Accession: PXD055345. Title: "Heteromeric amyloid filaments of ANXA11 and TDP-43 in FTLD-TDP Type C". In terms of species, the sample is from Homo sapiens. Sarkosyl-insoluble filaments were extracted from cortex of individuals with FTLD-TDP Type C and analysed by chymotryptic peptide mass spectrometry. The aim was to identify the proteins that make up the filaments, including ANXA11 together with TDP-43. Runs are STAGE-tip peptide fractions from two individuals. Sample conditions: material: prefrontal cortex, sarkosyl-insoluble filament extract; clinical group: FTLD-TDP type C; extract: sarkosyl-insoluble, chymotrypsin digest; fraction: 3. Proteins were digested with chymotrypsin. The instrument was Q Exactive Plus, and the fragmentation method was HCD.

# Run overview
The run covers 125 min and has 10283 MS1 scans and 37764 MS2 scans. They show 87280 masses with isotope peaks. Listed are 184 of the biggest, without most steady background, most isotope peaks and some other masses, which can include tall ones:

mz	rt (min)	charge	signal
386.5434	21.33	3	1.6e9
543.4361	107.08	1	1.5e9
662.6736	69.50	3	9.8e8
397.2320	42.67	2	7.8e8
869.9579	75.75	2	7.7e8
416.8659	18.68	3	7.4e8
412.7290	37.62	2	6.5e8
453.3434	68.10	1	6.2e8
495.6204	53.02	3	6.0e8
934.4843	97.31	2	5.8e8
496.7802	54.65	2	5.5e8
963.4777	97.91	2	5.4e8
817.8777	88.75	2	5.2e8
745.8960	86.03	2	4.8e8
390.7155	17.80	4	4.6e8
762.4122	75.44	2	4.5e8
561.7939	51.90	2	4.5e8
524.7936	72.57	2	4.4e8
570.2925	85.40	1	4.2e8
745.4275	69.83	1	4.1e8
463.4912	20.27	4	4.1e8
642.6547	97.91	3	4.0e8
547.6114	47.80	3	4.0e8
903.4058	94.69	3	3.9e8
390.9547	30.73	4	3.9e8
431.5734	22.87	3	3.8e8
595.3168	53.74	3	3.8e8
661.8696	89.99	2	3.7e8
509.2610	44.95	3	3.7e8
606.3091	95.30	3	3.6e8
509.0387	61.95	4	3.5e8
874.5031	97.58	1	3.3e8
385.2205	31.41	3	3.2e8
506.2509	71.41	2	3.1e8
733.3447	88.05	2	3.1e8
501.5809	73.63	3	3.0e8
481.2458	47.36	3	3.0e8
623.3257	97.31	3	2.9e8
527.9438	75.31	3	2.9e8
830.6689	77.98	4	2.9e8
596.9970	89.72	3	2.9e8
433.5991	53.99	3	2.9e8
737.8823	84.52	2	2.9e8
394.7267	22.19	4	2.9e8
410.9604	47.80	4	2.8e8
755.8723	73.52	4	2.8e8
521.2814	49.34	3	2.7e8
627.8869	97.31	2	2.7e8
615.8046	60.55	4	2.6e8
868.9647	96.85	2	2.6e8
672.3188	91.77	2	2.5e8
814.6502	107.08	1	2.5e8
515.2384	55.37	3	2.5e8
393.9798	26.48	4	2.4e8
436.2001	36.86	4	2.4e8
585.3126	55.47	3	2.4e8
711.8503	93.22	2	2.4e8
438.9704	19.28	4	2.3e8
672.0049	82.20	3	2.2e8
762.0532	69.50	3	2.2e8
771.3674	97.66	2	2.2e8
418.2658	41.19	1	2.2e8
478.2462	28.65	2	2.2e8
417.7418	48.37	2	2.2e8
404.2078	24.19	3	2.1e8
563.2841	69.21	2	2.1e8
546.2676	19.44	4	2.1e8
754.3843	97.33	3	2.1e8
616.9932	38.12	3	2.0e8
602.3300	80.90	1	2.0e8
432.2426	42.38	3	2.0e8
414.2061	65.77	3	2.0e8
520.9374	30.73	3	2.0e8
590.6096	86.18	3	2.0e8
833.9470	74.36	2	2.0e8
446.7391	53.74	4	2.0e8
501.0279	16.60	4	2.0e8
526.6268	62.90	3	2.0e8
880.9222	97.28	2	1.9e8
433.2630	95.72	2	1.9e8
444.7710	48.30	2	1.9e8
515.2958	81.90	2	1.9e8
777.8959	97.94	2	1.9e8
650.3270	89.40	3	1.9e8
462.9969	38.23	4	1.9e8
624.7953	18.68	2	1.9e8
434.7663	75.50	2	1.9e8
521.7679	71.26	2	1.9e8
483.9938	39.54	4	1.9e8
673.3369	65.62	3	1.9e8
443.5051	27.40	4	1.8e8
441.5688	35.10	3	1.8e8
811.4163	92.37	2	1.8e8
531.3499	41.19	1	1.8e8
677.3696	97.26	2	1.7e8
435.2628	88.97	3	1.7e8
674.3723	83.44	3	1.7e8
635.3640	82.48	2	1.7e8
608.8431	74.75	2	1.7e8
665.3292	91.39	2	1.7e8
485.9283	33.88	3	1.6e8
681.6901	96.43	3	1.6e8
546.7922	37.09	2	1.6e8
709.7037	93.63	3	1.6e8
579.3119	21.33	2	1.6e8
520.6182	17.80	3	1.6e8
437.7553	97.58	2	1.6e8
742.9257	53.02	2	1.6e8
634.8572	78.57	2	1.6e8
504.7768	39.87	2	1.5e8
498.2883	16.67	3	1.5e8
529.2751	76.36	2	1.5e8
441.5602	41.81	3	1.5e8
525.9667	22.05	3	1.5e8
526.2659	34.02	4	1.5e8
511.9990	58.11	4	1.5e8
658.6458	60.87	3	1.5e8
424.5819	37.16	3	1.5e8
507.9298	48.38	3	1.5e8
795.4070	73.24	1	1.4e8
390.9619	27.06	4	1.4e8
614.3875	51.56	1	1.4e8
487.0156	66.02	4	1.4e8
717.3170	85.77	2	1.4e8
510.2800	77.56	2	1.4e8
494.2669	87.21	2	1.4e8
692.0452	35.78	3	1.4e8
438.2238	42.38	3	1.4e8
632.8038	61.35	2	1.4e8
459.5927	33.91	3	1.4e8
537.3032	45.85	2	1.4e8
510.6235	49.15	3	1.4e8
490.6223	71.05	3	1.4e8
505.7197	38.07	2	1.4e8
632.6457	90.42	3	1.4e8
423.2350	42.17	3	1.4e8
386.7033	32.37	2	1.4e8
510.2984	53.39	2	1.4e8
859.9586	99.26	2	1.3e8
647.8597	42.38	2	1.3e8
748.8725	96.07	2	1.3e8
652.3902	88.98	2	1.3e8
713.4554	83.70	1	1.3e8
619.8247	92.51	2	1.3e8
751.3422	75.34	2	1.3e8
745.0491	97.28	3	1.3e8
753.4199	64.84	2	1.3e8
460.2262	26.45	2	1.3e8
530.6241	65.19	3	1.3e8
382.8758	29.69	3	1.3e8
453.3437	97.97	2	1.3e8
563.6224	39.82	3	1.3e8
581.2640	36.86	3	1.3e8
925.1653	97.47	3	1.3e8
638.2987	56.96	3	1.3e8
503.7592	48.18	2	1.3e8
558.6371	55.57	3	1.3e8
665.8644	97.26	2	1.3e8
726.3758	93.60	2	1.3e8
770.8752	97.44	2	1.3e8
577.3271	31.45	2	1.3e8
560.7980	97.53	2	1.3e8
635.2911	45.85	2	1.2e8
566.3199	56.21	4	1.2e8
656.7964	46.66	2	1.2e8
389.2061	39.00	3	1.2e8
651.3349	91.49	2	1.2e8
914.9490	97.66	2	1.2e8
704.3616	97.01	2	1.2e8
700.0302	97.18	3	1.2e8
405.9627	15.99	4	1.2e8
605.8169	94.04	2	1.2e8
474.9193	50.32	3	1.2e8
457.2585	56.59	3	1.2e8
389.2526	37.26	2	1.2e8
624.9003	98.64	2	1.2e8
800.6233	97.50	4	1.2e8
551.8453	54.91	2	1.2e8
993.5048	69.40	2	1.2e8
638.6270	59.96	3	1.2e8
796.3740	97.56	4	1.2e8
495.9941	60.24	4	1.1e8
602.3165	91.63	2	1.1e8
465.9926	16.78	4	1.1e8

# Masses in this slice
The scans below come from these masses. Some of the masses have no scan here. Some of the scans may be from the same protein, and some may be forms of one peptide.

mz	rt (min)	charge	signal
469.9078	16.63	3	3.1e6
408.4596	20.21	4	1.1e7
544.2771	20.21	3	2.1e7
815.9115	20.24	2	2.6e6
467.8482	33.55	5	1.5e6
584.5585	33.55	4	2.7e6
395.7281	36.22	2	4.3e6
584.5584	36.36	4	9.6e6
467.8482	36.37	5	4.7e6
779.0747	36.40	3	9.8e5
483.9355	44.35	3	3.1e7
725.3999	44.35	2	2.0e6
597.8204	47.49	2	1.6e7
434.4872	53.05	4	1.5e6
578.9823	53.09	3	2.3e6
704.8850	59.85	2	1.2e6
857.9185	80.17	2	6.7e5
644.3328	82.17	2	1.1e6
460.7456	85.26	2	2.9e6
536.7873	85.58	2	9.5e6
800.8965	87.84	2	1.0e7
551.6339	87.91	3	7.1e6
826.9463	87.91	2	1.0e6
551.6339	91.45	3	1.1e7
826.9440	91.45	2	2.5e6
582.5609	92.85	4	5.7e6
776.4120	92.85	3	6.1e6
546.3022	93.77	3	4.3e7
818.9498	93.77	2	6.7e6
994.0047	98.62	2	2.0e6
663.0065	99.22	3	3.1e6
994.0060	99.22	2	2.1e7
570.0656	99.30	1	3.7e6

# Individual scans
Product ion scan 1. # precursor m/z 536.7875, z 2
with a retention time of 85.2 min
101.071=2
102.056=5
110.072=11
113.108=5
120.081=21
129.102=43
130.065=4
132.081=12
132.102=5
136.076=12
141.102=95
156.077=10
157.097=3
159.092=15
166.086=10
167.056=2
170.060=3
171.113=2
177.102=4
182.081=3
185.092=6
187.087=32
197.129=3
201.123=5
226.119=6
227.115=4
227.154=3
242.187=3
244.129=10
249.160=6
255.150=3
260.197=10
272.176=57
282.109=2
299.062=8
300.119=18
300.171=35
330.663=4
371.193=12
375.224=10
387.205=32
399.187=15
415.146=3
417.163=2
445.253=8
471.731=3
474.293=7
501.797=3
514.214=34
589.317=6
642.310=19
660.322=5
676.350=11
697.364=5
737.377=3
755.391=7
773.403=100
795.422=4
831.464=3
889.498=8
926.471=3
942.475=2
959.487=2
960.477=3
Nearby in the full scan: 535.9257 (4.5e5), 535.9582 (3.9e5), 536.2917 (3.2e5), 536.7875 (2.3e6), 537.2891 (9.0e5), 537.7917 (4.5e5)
Suggested sequence: LWPSDVDKL (near certain, 99%)
Fragment assignments:
132.10: y1
159.09: imm(W)
242.19: y2-H2O
260.20: y2
272.18: a2
282.11: int PSD-H2O
300.12: int PSD
300.17: b2
375.22: y3
387.21: y7^2
399.19: int PSDV
417.16: int SDVD
471.73: y8-NH3^2
474.29: y4
514.21: int PSDVD
589.32: y5
642.31: int PSDVDK
676.35: y6
755.39: y7-H2O
773.40: y7
959.49: y8

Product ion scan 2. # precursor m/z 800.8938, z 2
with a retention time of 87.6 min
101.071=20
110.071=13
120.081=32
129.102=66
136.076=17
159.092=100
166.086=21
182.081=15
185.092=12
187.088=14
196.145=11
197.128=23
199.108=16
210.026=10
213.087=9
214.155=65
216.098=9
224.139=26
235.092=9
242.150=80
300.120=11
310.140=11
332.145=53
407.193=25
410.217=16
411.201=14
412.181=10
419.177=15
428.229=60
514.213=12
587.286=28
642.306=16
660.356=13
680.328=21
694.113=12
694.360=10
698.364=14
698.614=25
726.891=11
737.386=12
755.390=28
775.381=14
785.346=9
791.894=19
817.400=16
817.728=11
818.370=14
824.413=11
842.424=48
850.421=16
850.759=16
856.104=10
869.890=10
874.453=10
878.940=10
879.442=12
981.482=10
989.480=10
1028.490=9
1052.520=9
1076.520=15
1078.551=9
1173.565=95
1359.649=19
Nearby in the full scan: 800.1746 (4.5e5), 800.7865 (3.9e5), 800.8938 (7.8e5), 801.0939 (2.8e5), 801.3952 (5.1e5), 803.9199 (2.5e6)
Suggested sequence: QLWPSDVDKLSPTD (near certain, 99%)
Fragment assignments:
101.07: a1
159.09: imm(W)
185.09: int PS
199.11: int PT
214.16: a2
224.14: b2-H2O
235.09: y2
242.15: b2
300.12: int PSD
332.15: y3
410.22: b3-H2O
411.20: b3-NH3
419.18: y4
428.23: b3
514.21: int PSDVD
587.29: y11^2
642.31: int PSDVDK
660.36: y6
680.33: y12^2
775.38: y7
791.89: prec-H2O^2
874.45: y8
989.48: y9
1076.52: y10
1173.57: y11
1359.65: y12

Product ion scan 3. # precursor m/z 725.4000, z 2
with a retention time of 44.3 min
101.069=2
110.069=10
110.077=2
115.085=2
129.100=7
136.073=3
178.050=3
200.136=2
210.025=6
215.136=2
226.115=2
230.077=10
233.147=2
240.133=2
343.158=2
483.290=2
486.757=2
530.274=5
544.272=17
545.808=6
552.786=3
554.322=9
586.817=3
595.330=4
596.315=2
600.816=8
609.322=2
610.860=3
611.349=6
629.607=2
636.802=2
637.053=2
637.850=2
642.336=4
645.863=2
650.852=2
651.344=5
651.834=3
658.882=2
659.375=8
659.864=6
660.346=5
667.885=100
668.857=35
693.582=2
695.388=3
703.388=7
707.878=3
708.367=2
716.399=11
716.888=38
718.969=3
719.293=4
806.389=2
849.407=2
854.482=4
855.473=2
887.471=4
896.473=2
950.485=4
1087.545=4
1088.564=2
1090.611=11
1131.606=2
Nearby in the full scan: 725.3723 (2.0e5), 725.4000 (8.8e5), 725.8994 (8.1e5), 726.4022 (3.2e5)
Suggested sequence: DNLPRGSRAHITL (near certain, 99%)
Fragment assignments:
110.07: imm(H)
215.14: y2-H2O
230.08: b2
233.15: y2
343.16: b3
483.29: y4
544.27: b10-NH3^2
545.81: y10-NH3^2
552.79: b10^2
554.32: y5
596.32: b5
600.82: b11-NH3^2
609.32: b11^2
610.86: y11^2
650.85: b12-H2O^2
651.34: b12-NH3^2
658.88: y12-H2O^2
659.38: y12-NH3^2
659.86: b12^2
667.89: y12^2
716.40: prec-H2O^2
716.89: prec-NH3^2
854.48: y8
896.47: b8
950.49: b9-NH3
1087.55: b10-NH3
1090.61: y10-NH3

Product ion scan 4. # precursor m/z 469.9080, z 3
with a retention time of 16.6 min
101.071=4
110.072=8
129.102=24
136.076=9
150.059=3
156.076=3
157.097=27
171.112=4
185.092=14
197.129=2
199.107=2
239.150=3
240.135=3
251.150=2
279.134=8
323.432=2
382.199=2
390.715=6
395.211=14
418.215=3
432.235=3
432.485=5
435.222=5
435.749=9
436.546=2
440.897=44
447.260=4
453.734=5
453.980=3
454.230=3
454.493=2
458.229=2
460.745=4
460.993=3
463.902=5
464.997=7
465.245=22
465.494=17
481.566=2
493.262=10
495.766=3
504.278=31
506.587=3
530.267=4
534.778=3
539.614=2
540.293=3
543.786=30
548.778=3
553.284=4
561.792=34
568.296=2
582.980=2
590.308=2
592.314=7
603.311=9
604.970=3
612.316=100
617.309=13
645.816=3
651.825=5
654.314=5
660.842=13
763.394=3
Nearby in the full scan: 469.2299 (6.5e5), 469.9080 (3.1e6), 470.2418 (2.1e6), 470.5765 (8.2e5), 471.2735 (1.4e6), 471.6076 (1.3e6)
Suggested sequence: SPTDNLPRGSRAH (near certain, 99%)
Fragment assignments:
110.07: imm(H)
156.08: y1
157.10: a2
171.11: int PT-CO
185.09: b2
199.11: int PT
382.20: y7-NH3^2
390.72: y7^2
440.90: y12^3
447.26: y8^2
463.90: prec-H2O^3
495.77: y9-NH3^2
504.28: y9^2
553.28: y10-NH3^2
561.79: y10^2
603.31: y11-H2O^2
612.32: y11^2
660.84: y12^2
763.39: y7-NH3

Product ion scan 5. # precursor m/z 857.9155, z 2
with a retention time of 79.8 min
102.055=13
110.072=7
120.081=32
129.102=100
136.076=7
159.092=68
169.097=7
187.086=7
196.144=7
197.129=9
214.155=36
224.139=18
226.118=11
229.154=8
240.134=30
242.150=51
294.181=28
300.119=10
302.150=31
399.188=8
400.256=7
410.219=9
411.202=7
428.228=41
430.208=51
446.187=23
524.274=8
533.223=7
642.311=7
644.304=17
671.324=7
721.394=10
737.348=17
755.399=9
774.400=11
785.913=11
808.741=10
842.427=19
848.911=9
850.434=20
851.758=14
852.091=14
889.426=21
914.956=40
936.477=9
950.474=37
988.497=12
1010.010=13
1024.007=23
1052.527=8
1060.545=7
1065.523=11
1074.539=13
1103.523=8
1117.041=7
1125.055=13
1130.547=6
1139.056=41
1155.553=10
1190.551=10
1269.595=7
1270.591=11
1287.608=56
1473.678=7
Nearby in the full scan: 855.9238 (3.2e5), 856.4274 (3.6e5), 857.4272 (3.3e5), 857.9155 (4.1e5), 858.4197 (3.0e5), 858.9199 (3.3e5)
Against scan 2, the neutral mass is about 114.04 Da heavier. Recurring here: that scan's b2 and b3. Moved by the same mass: that scan's y3 to 446.19 (y4 here), y4 to 533.22 (y5 here), y6 to 774.40 (y7 here), y7 to 889.43 (y8 here), y8 to 988.50 (y9 here).
Suggested sequence: QLWPSDVDKLSPTDN (near certain, 99%)
Fragment assignments:
159.09: imm(W)
214.16: a2
224.14: b2-H2O
242.15: b2
300.12: int PSD
399.19: int PSDV
410.22: b3-H2O
411.20: b3-NH3
428.23: b3
446.19: y4
533.22: y5
642.31: int PSDVDK
644.30: y12^2
737.35: y13^2
774.40: y7
848.91: prec-H2O^2
889.43: y8
988.50: y9
1103.52: y10
1190.55: y11
1269.60: y12-H2O
1270.59: y12-NH3
1287.61: y12
1473.68: y13

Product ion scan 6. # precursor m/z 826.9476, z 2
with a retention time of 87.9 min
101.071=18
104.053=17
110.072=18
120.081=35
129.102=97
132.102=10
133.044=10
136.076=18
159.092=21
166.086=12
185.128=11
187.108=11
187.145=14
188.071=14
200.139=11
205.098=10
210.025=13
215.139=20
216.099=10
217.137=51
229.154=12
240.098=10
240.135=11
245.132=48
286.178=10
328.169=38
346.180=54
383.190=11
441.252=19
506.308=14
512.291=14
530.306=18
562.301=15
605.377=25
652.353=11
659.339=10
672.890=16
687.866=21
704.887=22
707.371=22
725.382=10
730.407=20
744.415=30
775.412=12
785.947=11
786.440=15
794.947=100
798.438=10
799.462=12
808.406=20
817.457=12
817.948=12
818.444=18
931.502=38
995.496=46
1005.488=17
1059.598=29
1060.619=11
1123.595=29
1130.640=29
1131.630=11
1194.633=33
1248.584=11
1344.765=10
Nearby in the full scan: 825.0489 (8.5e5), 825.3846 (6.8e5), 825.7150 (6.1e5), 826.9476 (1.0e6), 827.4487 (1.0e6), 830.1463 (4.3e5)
Suggested sequence: MLTLAKNM(ox)EVRAIF (near certain, 99%)
Fragment assignments:
104.05: imm(M)
120.08: imm(F)
166.09: y1
185.13: int LA
187.15: int LT-CO
200.14: int AK
215.14: int LT
217.14: a2
245.13: b2
286.18: int TLA
328.17: b3-H2O
346.18: b3
441.25: b4-H2O
506.31: y4
512.29: b5-H2O
530.31: b5
562.30: y9^2
605.38: y5
652.35: b11^2
672.89: y12-CH4SO^2
687.87: b12^2
704.89: y12^2
744.42: b13^2
794.95: prec-CH4SO^2
817.46: y7-CH4SO
817.95: prec-H2O^2
818.44: prec-NH3^2
931.50: y8-CH4SO
995.50: y8
1059.60: y9-CH4SO
1123.60: y9
1130.64: y10-CH4SO
1194.63: y10
1344.77: y12-CH4SO

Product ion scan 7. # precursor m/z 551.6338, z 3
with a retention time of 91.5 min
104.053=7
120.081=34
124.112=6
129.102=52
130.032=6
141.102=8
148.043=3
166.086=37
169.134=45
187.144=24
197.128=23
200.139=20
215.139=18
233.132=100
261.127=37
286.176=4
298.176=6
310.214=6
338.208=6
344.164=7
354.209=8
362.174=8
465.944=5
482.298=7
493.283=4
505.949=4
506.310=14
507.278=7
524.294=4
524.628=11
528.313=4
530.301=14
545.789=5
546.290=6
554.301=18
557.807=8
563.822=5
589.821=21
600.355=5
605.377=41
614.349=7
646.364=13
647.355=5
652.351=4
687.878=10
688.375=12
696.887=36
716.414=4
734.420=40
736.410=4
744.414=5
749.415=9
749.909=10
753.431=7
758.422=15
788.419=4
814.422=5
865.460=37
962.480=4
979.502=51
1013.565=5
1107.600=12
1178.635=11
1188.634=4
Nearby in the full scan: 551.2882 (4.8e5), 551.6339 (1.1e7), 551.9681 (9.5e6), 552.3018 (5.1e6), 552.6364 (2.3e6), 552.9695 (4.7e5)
The same neutral mass as scan 6, at another charge, but 4 min later. A modification may sit on another residue here, which would move the fragments between the two sites. The peaks in common include scan 6's b11^2, b13^2, y1, y4 and y5.
Suggested sequence: M(ox)LTLAKNMEVRAIF (near certain, 99%)
Fragment assignments:
104.05: imm(M)
120.08: imm(F)
166.09: y1
187.14: int LT-CO
197.13: b2-CH4SO
200.14: int AK
215.14: int LT
233.13: a2
261.13: b2
286.18: int TLA
298.18: b3-CH4SO
344.16: b3-H2O
362.17: b3
482.30: b5-CH4SO
506.31: y4
530.30: prec-CH4SO^3
545.79: y9-NH3^2
546.29: b5
554.30: y9^2
589.82: y10^2
605.38: y5
646.36: y11^2
652.35: b11^2
688.38: y12-NH3^2
696.89: y12^2
716.41: y6-H2O
734.42: y6
744.41: b13^2
753.43: y13^2
865.46: y7
962.48: y8-NH3
979.50: y8
1107.60: y9
1178.64: y10

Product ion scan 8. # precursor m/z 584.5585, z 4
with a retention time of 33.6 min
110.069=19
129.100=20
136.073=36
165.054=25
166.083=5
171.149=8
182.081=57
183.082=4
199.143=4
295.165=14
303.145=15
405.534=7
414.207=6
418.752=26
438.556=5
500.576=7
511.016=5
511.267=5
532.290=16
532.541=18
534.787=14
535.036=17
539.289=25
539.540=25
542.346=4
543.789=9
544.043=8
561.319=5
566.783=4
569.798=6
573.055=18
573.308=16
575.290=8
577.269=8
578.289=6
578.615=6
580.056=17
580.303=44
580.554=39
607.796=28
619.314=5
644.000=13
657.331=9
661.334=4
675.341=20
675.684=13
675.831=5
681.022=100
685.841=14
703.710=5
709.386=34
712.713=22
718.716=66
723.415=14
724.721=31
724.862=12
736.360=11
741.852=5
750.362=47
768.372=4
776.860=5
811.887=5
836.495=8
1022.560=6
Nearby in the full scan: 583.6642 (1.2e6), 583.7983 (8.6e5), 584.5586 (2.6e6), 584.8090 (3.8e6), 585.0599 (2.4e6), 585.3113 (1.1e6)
Suggested sequence: RQEKGGSRGEEVGELSRGKLY (very likely, 90%)
Fragment assignments:
136.07: imm(Y)
182.08: y1
295.17: y2
405.53: b11^3
414.21: b3
418.75: y7^2
438.56: b12^3
500.58: b14^3
561.32: y10^2
580.06: prec-H2O^4
580.30: prec-NH3^4
580.55: prec-NH3^4 13C
607.80: b11^2
619.31: b17^3
657.33: b12^2
681.02: b19^3
685.84: b13^2
718.72: b20^3
723.42: y6
741.85: b14-NH3^2
750.36: b14^2
836.50: y7
1022.56: y9

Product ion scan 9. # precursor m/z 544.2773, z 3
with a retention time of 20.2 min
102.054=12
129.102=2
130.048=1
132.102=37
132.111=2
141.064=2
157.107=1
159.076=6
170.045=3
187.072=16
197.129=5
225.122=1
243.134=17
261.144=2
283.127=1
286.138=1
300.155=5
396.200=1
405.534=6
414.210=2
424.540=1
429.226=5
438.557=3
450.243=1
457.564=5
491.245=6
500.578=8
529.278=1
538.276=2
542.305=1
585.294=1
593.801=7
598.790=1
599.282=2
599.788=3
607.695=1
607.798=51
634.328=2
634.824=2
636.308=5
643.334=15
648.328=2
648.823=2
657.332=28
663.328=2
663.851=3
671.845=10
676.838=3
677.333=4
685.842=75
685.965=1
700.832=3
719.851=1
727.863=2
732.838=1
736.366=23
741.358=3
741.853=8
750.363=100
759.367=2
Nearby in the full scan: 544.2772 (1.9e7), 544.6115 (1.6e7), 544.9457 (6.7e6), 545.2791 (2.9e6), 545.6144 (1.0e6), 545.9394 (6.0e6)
Relative to scan 8, this peptide measures about 704.39 Da lighter. Recurring here: that scan's b3, b11^2, b12^2, b13^2 and b14^2. Shifted by that mass: that scan's y7 to 132.10 (y1 here).
Suggested sequence: RQEKGGSRGEEVGEL (near certain, 99%)
Fragment assignments:
102.05: imm(E)
132.10: y1
159.08: int GE-CO
187.07: int GE
243.13: y2-H2O
261.14: y2
286.14: int EVG
300.16: y3-H2O
396.20: b3-H2O
414.21: b3
450.24: b8^2
538.28: prec-H2O^3
542.31: b4
598.79: b11-H2O^2
599.28: b11-NH3^2
599.79: b11-NH3^2 13C
607.80: b11^2
648.33: b12-H2O^2
648.82: b12-NH3^2
657.33: b12^2
676.84: b13-H2O^2
677.33: b13-NH3^2
685.84: b13^2
741.36: b14-H2O^2
741.85: b14-NH3^2
750.36: b14^2

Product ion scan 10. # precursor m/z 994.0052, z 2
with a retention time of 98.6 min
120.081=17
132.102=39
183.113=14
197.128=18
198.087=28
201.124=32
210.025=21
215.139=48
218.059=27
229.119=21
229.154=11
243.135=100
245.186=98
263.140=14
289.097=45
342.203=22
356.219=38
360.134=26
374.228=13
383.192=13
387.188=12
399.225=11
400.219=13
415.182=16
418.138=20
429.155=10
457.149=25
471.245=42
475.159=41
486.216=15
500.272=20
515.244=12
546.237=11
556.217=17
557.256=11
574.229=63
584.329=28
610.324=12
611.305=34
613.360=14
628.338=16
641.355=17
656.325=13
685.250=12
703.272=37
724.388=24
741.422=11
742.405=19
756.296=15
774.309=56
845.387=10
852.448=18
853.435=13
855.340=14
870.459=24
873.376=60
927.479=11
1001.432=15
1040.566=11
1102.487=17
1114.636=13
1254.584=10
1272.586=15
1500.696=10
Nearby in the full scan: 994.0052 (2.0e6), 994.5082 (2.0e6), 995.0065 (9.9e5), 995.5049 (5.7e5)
Suggested sequence: GC(cam)AADVEAVQTGLDLLEIL (near certain, 99%)
Fragment assignments:
132.10: y1
201.12: int VE-CO
215.14: int LE-CO
218.06: b2
229.12: int VE
243.14: int LE
245.19: y2
289.10: b3
342.20: int LDL
356.22: y3-H2O
360.13: b4
374.23: y3
387.19: int TGLD
399.23: int VEAV
400.22: int AVQT
415.18: int ADVE
418.14: int C(cam)AAD
457.15: b5-H2O
471.25: int DLLE
475.16: b5
546.24: a6
556.22: b6-H2O
574.23: b6
703.27: b7
756.30: b8-H2O
774.31: b8
845.39: a9
873.38: b9
1001.43: b10
1102.49: b11
1114.64: y10
1254.58: b13-H2O
1272.59: b13
1500.70: b15

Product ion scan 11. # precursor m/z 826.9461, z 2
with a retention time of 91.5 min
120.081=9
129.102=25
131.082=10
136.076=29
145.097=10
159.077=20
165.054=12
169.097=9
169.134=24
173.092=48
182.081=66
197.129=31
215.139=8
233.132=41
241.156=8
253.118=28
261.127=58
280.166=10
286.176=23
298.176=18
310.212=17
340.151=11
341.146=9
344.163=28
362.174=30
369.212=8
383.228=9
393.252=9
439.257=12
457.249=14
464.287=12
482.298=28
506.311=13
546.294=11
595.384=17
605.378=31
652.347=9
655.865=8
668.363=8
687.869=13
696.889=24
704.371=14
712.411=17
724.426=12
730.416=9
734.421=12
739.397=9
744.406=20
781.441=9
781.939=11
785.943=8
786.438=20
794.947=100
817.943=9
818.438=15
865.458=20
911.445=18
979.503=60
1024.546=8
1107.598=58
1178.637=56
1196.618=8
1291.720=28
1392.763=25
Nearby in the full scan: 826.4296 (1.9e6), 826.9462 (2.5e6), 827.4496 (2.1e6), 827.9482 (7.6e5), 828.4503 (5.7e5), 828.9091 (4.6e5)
The same neutral mass as scan 7, at another charge and at about the same time. Recurring here: that scan's y4, y5, y6, y7, y8, y9, y10 and y12^2.
Suggested sequence: M(ox)LTLAKNMEVRAIF (near certain, 99%)
Fragment assignments:
120.08: imm(F)
197.13: b2-CH4SO
215.14: int LT
233.13: a2
261.13: b2
286.18: int TLA
298.18: b3-CH4SO
344.16: b3-H2O
362.17: b3
457.25: b4-H2O
482.30: b5-CH4SO
506.31: y4
546.29: b5
605.38: y5
652.35: b11^2
687.87: b12^2
696.89: y12^2
734.42: y6
744.41: b13^2
794.95: prec-CH4SO^2
817.94: prec-H2O^2
818.44: prec-NH3^2
865.46: y7
979.50: y8
1107.60: y9
1178.64: y10
1291.72: y11
1392.76: y12

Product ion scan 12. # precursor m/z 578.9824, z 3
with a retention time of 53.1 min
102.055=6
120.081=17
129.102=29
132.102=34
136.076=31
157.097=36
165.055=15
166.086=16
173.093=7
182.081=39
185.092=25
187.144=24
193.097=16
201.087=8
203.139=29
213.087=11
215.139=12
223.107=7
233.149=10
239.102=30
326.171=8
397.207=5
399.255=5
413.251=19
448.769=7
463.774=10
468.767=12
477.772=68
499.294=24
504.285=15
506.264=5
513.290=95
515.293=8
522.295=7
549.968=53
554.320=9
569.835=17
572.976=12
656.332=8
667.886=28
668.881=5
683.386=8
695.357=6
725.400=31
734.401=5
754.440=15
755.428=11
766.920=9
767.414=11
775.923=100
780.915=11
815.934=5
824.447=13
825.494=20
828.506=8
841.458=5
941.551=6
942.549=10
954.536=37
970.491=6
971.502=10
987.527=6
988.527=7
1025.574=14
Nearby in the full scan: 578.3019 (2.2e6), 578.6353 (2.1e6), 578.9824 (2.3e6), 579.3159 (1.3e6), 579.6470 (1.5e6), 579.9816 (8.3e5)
Against scan 3, the neutral mass is about 285.14 Da heavier. Shared peaks include scan 3's y2 and y12^2. Shifted by that mass, divided by the ion's charge: scan 3's b10^2 to 695.36 (b13^2 here).
Suggested sequence: SPTDNLPRGSRAHITL (near certain, 98%)
Fragment assignments:
132.10: y1
157.10: a2
185.09: b2
215.14: y2-H2O
233.15: y2
549.97: y15^3
554.32: int PRGSR
572.98: prec-H2O^3
667.89: y12^2
695.36: b13^2
725.40: y13^2
766.92: y14-H2O^2
767.41: y14-NH3^2
775.92: y14^2
815.93: y15-NH3^2
824.45: y15^2
Looks chimeric with: GRLTSPAASEKPDLAGY [z=3] - y1 182.08, y2 239.10, b5 515.29, b7 683.39, b9 841.46, b10 970.49

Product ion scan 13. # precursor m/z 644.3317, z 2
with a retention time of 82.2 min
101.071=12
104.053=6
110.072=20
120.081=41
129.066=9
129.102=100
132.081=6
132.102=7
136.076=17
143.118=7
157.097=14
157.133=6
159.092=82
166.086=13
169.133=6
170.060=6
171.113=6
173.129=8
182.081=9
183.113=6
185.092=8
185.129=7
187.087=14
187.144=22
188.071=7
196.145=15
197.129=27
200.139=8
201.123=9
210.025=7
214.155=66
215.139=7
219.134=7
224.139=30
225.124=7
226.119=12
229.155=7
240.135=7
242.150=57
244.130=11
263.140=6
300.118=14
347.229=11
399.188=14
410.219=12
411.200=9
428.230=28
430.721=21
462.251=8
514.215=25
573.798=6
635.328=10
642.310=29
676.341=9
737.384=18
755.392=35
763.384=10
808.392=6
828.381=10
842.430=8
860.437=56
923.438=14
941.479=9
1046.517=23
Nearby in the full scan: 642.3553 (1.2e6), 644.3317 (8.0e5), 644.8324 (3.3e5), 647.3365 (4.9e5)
Compared with scan 2, this peptide measures about 313.12 Da lighter. The peaks in common include scan 2's b2 and b3. Shifted by that mass, divided by the ion's charge: scan 2's y6 to 347.23 (y3 here), y7 to 462.25 (y4 here), y10 to 763.38 (y7 here), y11 to 860.44 (y8 here), y11^2 to 430.72 (y8^2 here).
Suggested sequence: QLWPSDVDKLS (near certain, 99%)
Fragment assignments:
101.07: a1
157.10: int PS-CO
159.09: imm(W)
185.09: int PS
201.12: y2-H2O
214.16: a2
219.13: y2
224.14: b2-H2O
225.12: b2-NH3
242.15: b2
244.13: int DK
300.12: int PSD
347.23: y3
399.19: int PSDV
410.22: b3-H2O
411.20: b3-NH3
428.23: b3
430.72: y8^2
462.25: y4
514.22: int PSDVD
635.33: prec-H2O^2
642.31: int PSDVDK
763.38: y7
808.39: b7-H2O
842.43: y8-H2O
860.44: y8
1046.52: y9

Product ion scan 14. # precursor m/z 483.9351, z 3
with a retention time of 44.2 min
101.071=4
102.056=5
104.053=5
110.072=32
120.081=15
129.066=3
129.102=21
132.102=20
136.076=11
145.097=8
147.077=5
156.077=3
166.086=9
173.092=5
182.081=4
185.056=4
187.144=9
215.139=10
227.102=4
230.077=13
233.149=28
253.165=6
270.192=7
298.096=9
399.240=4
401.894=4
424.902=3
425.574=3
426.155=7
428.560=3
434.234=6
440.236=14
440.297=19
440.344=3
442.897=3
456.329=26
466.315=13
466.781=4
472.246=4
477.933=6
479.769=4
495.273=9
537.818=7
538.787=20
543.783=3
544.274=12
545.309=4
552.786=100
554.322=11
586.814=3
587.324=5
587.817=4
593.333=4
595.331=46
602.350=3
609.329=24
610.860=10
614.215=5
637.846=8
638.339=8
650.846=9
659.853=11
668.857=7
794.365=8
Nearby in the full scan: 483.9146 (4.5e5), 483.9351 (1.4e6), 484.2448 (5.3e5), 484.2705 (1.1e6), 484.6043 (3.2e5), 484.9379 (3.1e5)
The same neutral mass as scan 3, at another charge and at about the same time. Shared peaks include scan 3's b2, b10^2, b11^2, b12^2, y2 and y11^2.
Suggested sequence: DNLPRGSRAHITL (near certain, 99%)
Fragment assignments:
110.07: imm(H)
132.10: y1
215.14: y2-H2O
230.08: b2
233.15: y2
399.24: y7^2
477.93: prec-H2O^3
543.78: b10-H2O^2
544.27: b10-NH3^2
552.79: b10^2
602.35: y11-NH3^2
609.33: b11^2
610.86: y11^2
650.85: b12-H2O^2
659.85: b12^2

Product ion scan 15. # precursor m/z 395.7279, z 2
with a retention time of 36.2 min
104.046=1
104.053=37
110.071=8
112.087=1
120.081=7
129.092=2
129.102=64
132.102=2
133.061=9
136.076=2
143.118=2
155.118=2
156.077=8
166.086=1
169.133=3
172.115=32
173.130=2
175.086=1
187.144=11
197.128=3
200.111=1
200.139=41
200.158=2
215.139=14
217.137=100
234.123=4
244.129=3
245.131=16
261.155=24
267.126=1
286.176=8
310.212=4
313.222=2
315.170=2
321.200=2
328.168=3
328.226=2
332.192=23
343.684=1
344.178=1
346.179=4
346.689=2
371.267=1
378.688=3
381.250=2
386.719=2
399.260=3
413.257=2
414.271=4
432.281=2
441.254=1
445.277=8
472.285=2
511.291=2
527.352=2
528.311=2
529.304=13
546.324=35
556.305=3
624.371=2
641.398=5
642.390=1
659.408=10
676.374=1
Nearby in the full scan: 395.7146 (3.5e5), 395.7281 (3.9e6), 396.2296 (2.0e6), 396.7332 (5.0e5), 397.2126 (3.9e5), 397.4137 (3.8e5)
Relative to scan 6, this peptide measures about 862.44 Da lighter. Shared peaks include scan 6's b2 and b3. Shifted by that mass: scan 6's y8 to 133.06 (y1 here), y9 to 261.16 (y2 here), y10 to 332.19 (y3 here).
Suggested sequence: MLTLAKN (near certain, 99%)
Fragment assignments:
104.05: imm(M)
133.06: y1
187.14: int LT-CO
197.13: int LT-H2O
200.14: int AK
215.14: int LT
217.14: a2
244.13: y2-NH3
245.13: b2
261.16: y2
286.18: int TLA
310.21: int LTL-H2O
313.22: int LAK
321.20: y6-H2O^2
328.17: b3-H2O
328.23: int LTL
332.19: y3
346.18: b3
386.72: prec-H2O^2
399.26: int LTLA
414.27: int TLAK
441.25: b4-H2O
445.28: y4
528.31: y5-H2O
546.32: y5
641.40: y6-H2O
659.41: y6

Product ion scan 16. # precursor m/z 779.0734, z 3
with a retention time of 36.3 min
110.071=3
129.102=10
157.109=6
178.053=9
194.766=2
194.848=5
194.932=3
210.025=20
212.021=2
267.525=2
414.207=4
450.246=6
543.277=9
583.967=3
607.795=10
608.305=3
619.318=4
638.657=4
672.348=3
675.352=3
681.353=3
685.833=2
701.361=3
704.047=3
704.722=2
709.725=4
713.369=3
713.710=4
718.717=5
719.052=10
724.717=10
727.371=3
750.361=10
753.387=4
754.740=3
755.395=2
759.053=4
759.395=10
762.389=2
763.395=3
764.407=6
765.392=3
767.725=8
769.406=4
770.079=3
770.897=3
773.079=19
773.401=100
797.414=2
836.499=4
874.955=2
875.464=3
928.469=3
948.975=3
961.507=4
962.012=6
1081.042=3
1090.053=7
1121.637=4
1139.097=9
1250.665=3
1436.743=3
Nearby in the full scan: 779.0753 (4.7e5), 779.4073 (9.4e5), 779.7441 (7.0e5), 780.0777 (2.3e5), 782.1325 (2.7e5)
The same neutral mass as scan 8, in a different charge state, but 3 min later. Recurring here: that scan's b3, b11^2, b13^2, b14^2 and y7.
Suggested sequence: RQEKGGSRGEEVGELSRGKLY (very likely, 90%)
Fragment assignments:
414.21: b3
450.25: b8^2
543.28: b10^2
607.80: b11^2
681.35: y12-H2O^2
685.83: b13^2
750.36: b14^2
773.08: prec-H2O^3
773.40: prec-NH3^3
836.50: y7
928.47: b17^2
961.51: y18^2
962.01: y18^2 13C
1081.04: y20-H2O^2
1090.05: y20^2
1121.64: y10
1250.67: y11
1436.74: y13

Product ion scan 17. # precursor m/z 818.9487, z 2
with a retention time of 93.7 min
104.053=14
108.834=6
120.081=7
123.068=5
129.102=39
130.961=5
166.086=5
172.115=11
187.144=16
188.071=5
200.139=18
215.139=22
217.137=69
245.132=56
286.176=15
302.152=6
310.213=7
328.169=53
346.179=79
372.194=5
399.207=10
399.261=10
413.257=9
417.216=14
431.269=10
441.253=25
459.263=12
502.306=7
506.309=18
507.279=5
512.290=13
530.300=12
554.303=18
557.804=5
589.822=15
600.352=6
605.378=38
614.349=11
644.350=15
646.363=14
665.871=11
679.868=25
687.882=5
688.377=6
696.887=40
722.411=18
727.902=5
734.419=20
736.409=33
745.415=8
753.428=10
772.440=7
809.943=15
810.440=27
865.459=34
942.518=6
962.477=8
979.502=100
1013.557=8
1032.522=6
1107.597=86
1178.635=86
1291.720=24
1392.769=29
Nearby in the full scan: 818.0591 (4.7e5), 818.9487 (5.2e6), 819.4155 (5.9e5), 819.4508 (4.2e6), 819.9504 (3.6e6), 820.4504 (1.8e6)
Relative to scan 11, the neutral mass is about 15.99 Da lighter. The peaks in common include that scan's y6, y7, y8, y9, y10, y11, y12 and y12^2. Shifted by that mass, divided by the ion's charge: scan 11's b2 to 245.13, b3 to 346.18, b5 to 530.30, b11^2 to 644.35, b12^2 to 679.87.
Suggested sequence: MLTLAKNMEVRAIF (near certain, 99%)
Fragment assignments:
104.05: imm(M)
120.08: imm(F)
166.09: y1
187.14: int LT-CO
200.14: int AK
215.14: int LT
217.14: a2
245.13: b2
286.18: int TLA
328.17: b3-H2O
346.18: b3
399.26: int LTLA
431.27: a4
441.25: b4-H2O
459.26: b4
502.31: a5
506.31: y4
512.29: b5-H2O
530.30: b5
554.30: y9^2
589.82: y10^2
605.38: y5
644.35: b11^2
646.36: y11^2
679.87: b12^2
687.88: y12-H2O^2
688.38: y12-NH3^2
696.89: y12^2
727.90: b13-NH3^2
734.42: y6
736.41: b13^2
753.43: y13^2
772.44: b7
809.94: prec-H2O^2
810.44: prec-NH3^2
865.46: y7
962.48: y8-NH3
979.50: y8
1032.52: b9
1107.60: y9
1178.64: y10
1291.72: y11
1392.77: y12

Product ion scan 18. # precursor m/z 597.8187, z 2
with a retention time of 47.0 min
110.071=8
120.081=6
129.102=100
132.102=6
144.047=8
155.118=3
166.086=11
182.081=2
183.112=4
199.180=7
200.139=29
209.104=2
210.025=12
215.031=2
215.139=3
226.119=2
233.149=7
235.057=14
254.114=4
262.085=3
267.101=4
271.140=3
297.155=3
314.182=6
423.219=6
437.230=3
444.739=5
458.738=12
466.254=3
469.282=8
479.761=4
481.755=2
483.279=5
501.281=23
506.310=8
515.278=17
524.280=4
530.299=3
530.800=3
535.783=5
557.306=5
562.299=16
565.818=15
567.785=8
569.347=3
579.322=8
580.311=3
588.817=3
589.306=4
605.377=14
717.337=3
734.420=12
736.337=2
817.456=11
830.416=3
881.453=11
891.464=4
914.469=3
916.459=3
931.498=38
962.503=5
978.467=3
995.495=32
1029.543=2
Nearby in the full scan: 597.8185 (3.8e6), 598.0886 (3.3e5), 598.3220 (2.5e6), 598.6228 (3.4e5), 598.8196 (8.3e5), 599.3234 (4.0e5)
Relative to scan 11, this peptide measures about 458.25 Da lighter. The peaks in common include that scan's y4, y5 and y6. Moved by the same mass, divided by the ion's charge: scan 11's b11^2 to 423.22 (b7^2 here), b12^2 to 458.74 (b8^2 here), b13^2 to 515.28 (b9^2 here).
Suggested sequence: AKNM(ox)EVRAIF (near certain, 99%)
Fragment assignments:
120.08: imm(F)
166.09: y1
183.11: b2-NH3
200.14: b2
297.16: b3-NH3
314.18: b3
423.22: b7^2
458.74: b8^2
506.31: y4
515.28: b9^2
530.30: y9-CH4SO^2
530.80: y9-CH4SO^2 13C
562.30: y9^2
565.82: prec-CH4SO^2
588.82: prec-H2O^2
589.31: prec-NH3^2
605.38: y5
734.42: y6
817.46: y7-CH4SO
881.45: y7
916.46: b8
931.50: y8-CH4SO
978.47: y8-NH3
995.50: y8
1029.54: b9

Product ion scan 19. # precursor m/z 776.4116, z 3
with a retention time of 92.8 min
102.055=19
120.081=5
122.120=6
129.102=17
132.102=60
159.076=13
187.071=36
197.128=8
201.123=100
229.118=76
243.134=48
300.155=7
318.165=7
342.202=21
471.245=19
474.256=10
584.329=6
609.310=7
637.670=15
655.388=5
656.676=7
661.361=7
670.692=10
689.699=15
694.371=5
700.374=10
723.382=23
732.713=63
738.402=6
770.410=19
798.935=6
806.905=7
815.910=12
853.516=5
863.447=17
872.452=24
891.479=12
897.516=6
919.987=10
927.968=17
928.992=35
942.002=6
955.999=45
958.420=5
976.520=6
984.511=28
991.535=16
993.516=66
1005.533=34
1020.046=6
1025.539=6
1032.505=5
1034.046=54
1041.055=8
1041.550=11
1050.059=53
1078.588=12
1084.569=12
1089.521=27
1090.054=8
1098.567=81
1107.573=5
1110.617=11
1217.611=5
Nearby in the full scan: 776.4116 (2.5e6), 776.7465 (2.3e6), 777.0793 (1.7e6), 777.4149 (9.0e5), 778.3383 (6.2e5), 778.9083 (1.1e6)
Against scan 9, the neutral mass is about 696.40 Da heavier. Recurring here: scan 9's y1. Moved by the same mass, divided by the ion's charge: scan 9's b3 to 1110.62 (b9 here), b11^2 to 956.00 (b17^2 here), b12^2 to 1005.53 (b18^2 here), b13^2 to 1034.05 (b19^2 here), b14^2 to 1098.57 (b20^2 here).
Suggested sequence: DLLEILRQEKGGSRGEEVGEL (near certain, 99%)
Fragment assignments:
102.06: imm(E)
132.10: y1
159.08: int GE-CO
187.07: int GE
201.12: a2
229.12: b2
243.13: y2-H2O
300.16: y3-H2O
318.17: y3
342.20: b3
471.25: b4
584.33: b5
609.31: y12^2
700.37: y19^3
770.41: prec-H2O^3
806.91: y15-H2O^2
815.91: y15^2
853.52: b7
863.45: y16-H2O^2
872.45: y16^2
891.48: b16^2
919.99: y17-H2O^2
928.99: y17^2
956.00: b17^2
984.51: y18-H2O^2
993.52: y18^2
1005.53: b18^2
1025.54: b19-NH3^2
1032.51: y10
1034.05: b19^2
1041.06: y19-H2O^2
1041.55: y19-NH3^2
1050.06: y19^2
1089.52: y11
1090.05: b20-NH3^2
1098.57: b20^2
1110.62: b9
1217.61: y12

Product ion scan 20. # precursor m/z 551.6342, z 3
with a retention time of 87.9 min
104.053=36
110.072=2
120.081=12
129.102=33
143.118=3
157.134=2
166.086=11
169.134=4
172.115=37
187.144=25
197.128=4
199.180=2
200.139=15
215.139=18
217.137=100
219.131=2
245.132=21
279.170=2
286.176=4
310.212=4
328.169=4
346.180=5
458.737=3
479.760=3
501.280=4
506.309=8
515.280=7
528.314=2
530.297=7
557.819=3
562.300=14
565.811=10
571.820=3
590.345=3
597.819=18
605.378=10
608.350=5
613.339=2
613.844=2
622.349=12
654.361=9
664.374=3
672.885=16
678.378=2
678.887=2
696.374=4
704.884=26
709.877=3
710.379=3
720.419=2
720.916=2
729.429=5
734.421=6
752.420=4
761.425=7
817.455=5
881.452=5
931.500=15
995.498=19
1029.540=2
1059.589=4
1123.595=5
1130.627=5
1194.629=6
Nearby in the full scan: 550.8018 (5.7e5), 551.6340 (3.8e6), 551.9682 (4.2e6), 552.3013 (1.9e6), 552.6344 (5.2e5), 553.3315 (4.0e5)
Same neutral mass as scan 6, in a different charge state and at about the same time. Shared peaks include that scan's y1, y4, y5, y8, y9, y9^2, y10 and y12^2.
Suggested sequence: MLTLAKNM(ox)EVRAIF (near certain, 99%)
Fragment assignments:
104.05: imm(M)
120.08: imm(F)
166.09: y1
187.14: int LT-CO
197.13: int LT-H2O
200.14: int AK
215.14: int LT
217.14: a2
245.13: b2
279.17: y2
286.18: int TLA
328.17: b3-H2O
346.18: b3
506.31: y4
530.30: b5
562.30: y9^2
597.82: y10^2
605.38: y5
654.36: y11^2
672.89: y12-CH4SO^2
696.37: y12-NH3^2
704.88: y12^2
729.43: y13-CH4SO^2
734.42: y6
752.42: y13-H2O^2
761.43: y13^2
817.46: y7-CH4SO
881.45: y7
931.50: y8-CH4SO
995.50: y8
1059.59: y9-CH4SO
1123.60: y9
1130.63: y10-CH4SO
1194.63: y10

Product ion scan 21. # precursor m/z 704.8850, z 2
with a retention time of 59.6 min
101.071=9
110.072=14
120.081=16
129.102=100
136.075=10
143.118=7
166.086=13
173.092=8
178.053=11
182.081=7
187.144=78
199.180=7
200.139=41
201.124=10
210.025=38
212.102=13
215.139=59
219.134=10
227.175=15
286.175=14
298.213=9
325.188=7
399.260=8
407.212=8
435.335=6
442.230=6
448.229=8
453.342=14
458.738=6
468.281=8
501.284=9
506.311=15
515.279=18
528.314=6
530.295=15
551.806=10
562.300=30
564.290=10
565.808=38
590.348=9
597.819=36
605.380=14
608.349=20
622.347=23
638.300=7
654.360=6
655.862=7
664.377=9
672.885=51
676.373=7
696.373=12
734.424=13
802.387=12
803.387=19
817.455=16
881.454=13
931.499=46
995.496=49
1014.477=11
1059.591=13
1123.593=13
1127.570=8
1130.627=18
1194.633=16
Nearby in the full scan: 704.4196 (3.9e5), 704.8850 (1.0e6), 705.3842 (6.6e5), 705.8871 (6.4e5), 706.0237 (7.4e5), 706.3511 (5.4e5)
Against scan 18, the neutral mass is about 214.13 Da heavier. The peaks in common include that scan's y1, y4, y5, y6, y7, y8 and y9^2. Moved by the same mass, divided by the ion's charge: scan 18's b3 to 528.31 (b5 here), b8^2 to 565.81 (b10^2 here), b9^2 to 622.35 (b11^2 here).
Suggested sequence: TLAKNM(ox)EVRAIF (near certain, 99%)
Fragment assignments:
120.08: imm(F)
166.09: y1
187.14: a2
200.14: int AK
215.14: b2
286.18: b3
506.31: y4
528.31: b5
562.30: y9^2
565.81: b10^2
597.82: y10^2
605.38: y5
622.35: b11^2
654.36: y11^2
672.89: prec-CH4SO^2
696.37: prec-NH3^2
734.42: y6
817.46: y7-CH4SO
881.45: y7
931.50: y8-CH4SO
995.50: y8
1059.59: y9-CH4SO
1123.59: y9
1130.63: y10-CH4SO
1194.63: y10

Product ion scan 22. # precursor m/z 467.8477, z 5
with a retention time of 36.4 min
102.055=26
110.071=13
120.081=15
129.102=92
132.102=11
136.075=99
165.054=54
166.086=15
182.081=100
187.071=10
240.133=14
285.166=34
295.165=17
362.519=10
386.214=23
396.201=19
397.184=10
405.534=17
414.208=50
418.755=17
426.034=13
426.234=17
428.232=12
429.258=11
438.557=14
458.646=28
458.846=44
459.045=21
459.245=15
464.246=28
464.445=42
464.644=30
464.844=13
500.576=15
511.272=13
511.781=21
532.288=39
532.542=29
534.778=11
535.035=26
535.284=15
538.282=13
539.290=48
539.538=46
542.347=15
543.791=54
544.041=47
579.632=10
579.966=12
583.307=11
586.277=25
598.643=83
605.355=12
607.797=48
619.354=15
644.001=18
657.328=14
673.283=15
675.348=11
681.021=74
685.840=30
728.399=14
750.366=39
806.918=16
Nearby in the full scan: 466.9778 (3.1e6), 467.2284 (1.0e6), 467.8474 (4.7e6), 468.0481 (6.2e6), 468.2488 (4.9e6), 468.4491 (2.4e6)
The same neutral mass as scan 8, in a different charge state, but 3 min later. Recurring here: scan 8's b12^3, b13^2, b14^2, b14^3, b19^3, y1, y2 and y7^2.
Suggested sequence: RQEKGGSRGEEVGELSRGKLY (near certain, 99%)
Fragment assignments:
102.06: imm(E)
136.08: imm(Y)
182.08: y1
187.07: int GE
285.17: b2
295.17: y2
362.52: b10^3
386.21: a3
396.20: b3-H2O
397.18: b3-NH3
405.53: b11^3
414.21: b3
418.76: y7^2
429.26: int SRGK
438.56: b12^3
464.25: prec-H2O^5
464.45: prec-NH3^5
464.64: prec-NH3^5 13C
464.84: prec-NH3^5 13C2
500.58: b14^3
511.78: y9^2
579.63: y16^3
579.97: y16^3 13C
598.64: y17^3
607.80: b11^2
619.35: y5-NH3
657.33: b12^2
681.02: b19^3
685.84: b13^2
750.37: b14^2

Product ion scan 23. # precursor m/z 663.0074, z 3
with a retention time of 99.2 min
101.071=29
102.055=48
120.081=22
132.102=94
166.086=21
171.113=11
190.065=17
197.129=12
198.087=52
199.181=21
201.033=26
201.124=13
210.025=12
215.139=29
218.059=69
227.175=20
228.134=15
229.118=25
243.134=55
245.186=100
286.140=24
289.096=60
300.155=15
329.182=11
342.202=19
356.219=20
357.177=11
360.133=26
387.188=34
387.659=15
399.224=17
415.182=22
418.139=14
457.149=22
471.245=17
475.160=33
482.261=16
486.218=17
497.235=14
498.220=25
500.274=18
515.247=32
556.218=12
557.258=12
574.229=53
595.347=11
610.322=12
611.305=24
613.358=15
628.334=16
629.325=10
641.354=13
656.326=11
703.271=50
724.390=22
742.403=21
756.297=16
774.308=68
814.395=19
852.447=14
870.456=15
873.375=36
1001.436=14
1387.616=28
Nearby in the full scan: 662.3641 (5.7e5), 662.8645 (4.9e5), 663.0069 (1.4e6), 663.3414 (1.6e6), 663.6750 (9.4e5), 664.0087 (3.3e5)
The same neutral mass as scan 10, in a different charge state. Shared peaks include that scan's b5, b6, b7, b8, b9, b10, y1 and y2.
Suggested sequence: GC(cam)AADVEAVQTGLDLLEIL (near certain, 99%)
Fragment assignments:
101.07: imm(Q)
102.06: imm(E)
132.10: y1
171.11: int AV
190.07: a2
201.12: int VE-CO
215.14: int LE-CO
218.06: b2
227.18: y2-H2O
228.13: int VQ
229.12: int VE
243.13: int LE
245.19: y2
286.14: int ADV
289.10: b3
300.16: int VEA
329.18: int VQT
342.20: int LDL
356.22: y3-H2O
357.18: int AADV
360.13: b4
387.19: int TGLD
399.22: int VEAV
415.18: int ADVE
418.14: int C(cam)AAD
457.15: b5-H2O
471.25: int DLLE
475.16: b5
556.22: b6-H2O
574.23: b6
703.27: b7
756.30: b8-H2O
774.31: b8
873.38: b9
1001.44: b10
1387.62: b14

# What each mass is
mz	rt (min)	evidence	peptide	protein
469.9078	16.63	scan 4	SPTDNLPRGSRAH	CNP
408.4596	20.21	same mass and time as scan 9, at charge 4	RQEKGGSRGEEVGEL	CNP
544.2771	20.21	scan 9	RQEKGGSRGEEVGEL	CNP
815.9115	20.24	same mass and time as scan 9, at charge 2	RQEKGGSRGEEVGEL	CNP
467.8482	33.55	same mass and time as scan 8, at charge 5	RQEKGGSRGEEVGELSRGKLY	CNP
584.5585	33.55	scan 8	RQEKGGSRGEEVGELSRGKLY	CNP
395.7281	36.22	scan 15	MLTLAKN	CNP (or a close relative)
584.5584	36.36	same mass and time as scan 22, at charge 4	RQEKGGSRGEEVGELSRGKLY	CNP
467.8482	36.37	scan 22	RQEKGGSRGEEVGELSRGKLY	CNP
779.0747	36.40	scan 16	RQEKGGSRGEEVGELSRGKLY	CNP
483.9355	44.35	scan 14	DNLPRGSRAHITL	CNP
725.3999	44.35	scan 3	DNLPRGSRAHITL	CNP
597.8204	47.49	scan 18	AKNM(ox)EVRAIF	CNP
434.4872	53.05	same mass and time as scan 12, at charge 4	SPTDNLPRGSRAHITL	CNP
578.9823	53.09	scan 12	SPTDNLPRGSRAHITL	CNP
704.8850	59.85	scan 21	TLAKNM(ox)EVRAIF	CNP
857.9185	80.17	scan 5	QLWPSDVDKLSPTDN	CNP
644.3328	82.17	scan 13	QLWPSDVDKLS	CNP
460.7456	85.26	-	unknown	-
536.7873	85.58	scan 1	LWPSDVDKL	CNP
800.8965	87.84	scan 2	QLWPSDVDKLSPTD	CNP
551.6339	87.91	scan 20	MLTLAKNM(ox)EVRAIF	CNP
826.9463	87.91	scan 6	MLTLAKNM(ox)EVRAIF	CNP
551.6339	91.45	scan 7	M(ox)LTLAKNMEVRAIF	CNP
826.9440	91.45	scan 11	M(ox)LTLAKNMEVRAIF	CNP
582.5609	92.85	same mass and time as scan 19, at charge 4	DLLEILRQEKGGSRGEEVGEL	CNP
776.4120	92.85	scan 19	DLLEILRQEKGGSRGEEVGEL	CNP
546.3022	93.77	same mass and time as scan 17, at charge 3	MLTLAKNMEVRAIF	CNP
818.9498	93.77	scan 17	MLTLAKNMEVRAIF	CNP
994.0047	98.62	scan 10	GC(cam)AADVEAVQTGLDLLEIL	CNP
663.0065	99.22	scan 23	GC(cam)AADVEAVQTGLDLLEIL	CNP
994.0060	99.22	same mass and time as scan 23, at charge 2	GC(cam)AADVEAVQTGLDLLEIL	CNP
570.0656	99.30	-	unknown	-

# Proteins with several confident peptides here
- Scans 1, 2, 3, 4, 5, 6, 7, 8, 9, 10, 11, 12, 13, 14, 15, 16, 17, 18, 19, 20, 21, 22 and 23: 15 peptides of 2',3'-cyclic-nucleotide 3'-phosphodiesterase (CNP, P09543). These scans cover residues 308-373 and 381-394 of its 421 residues. 1 of the peptides could also come from a close relative.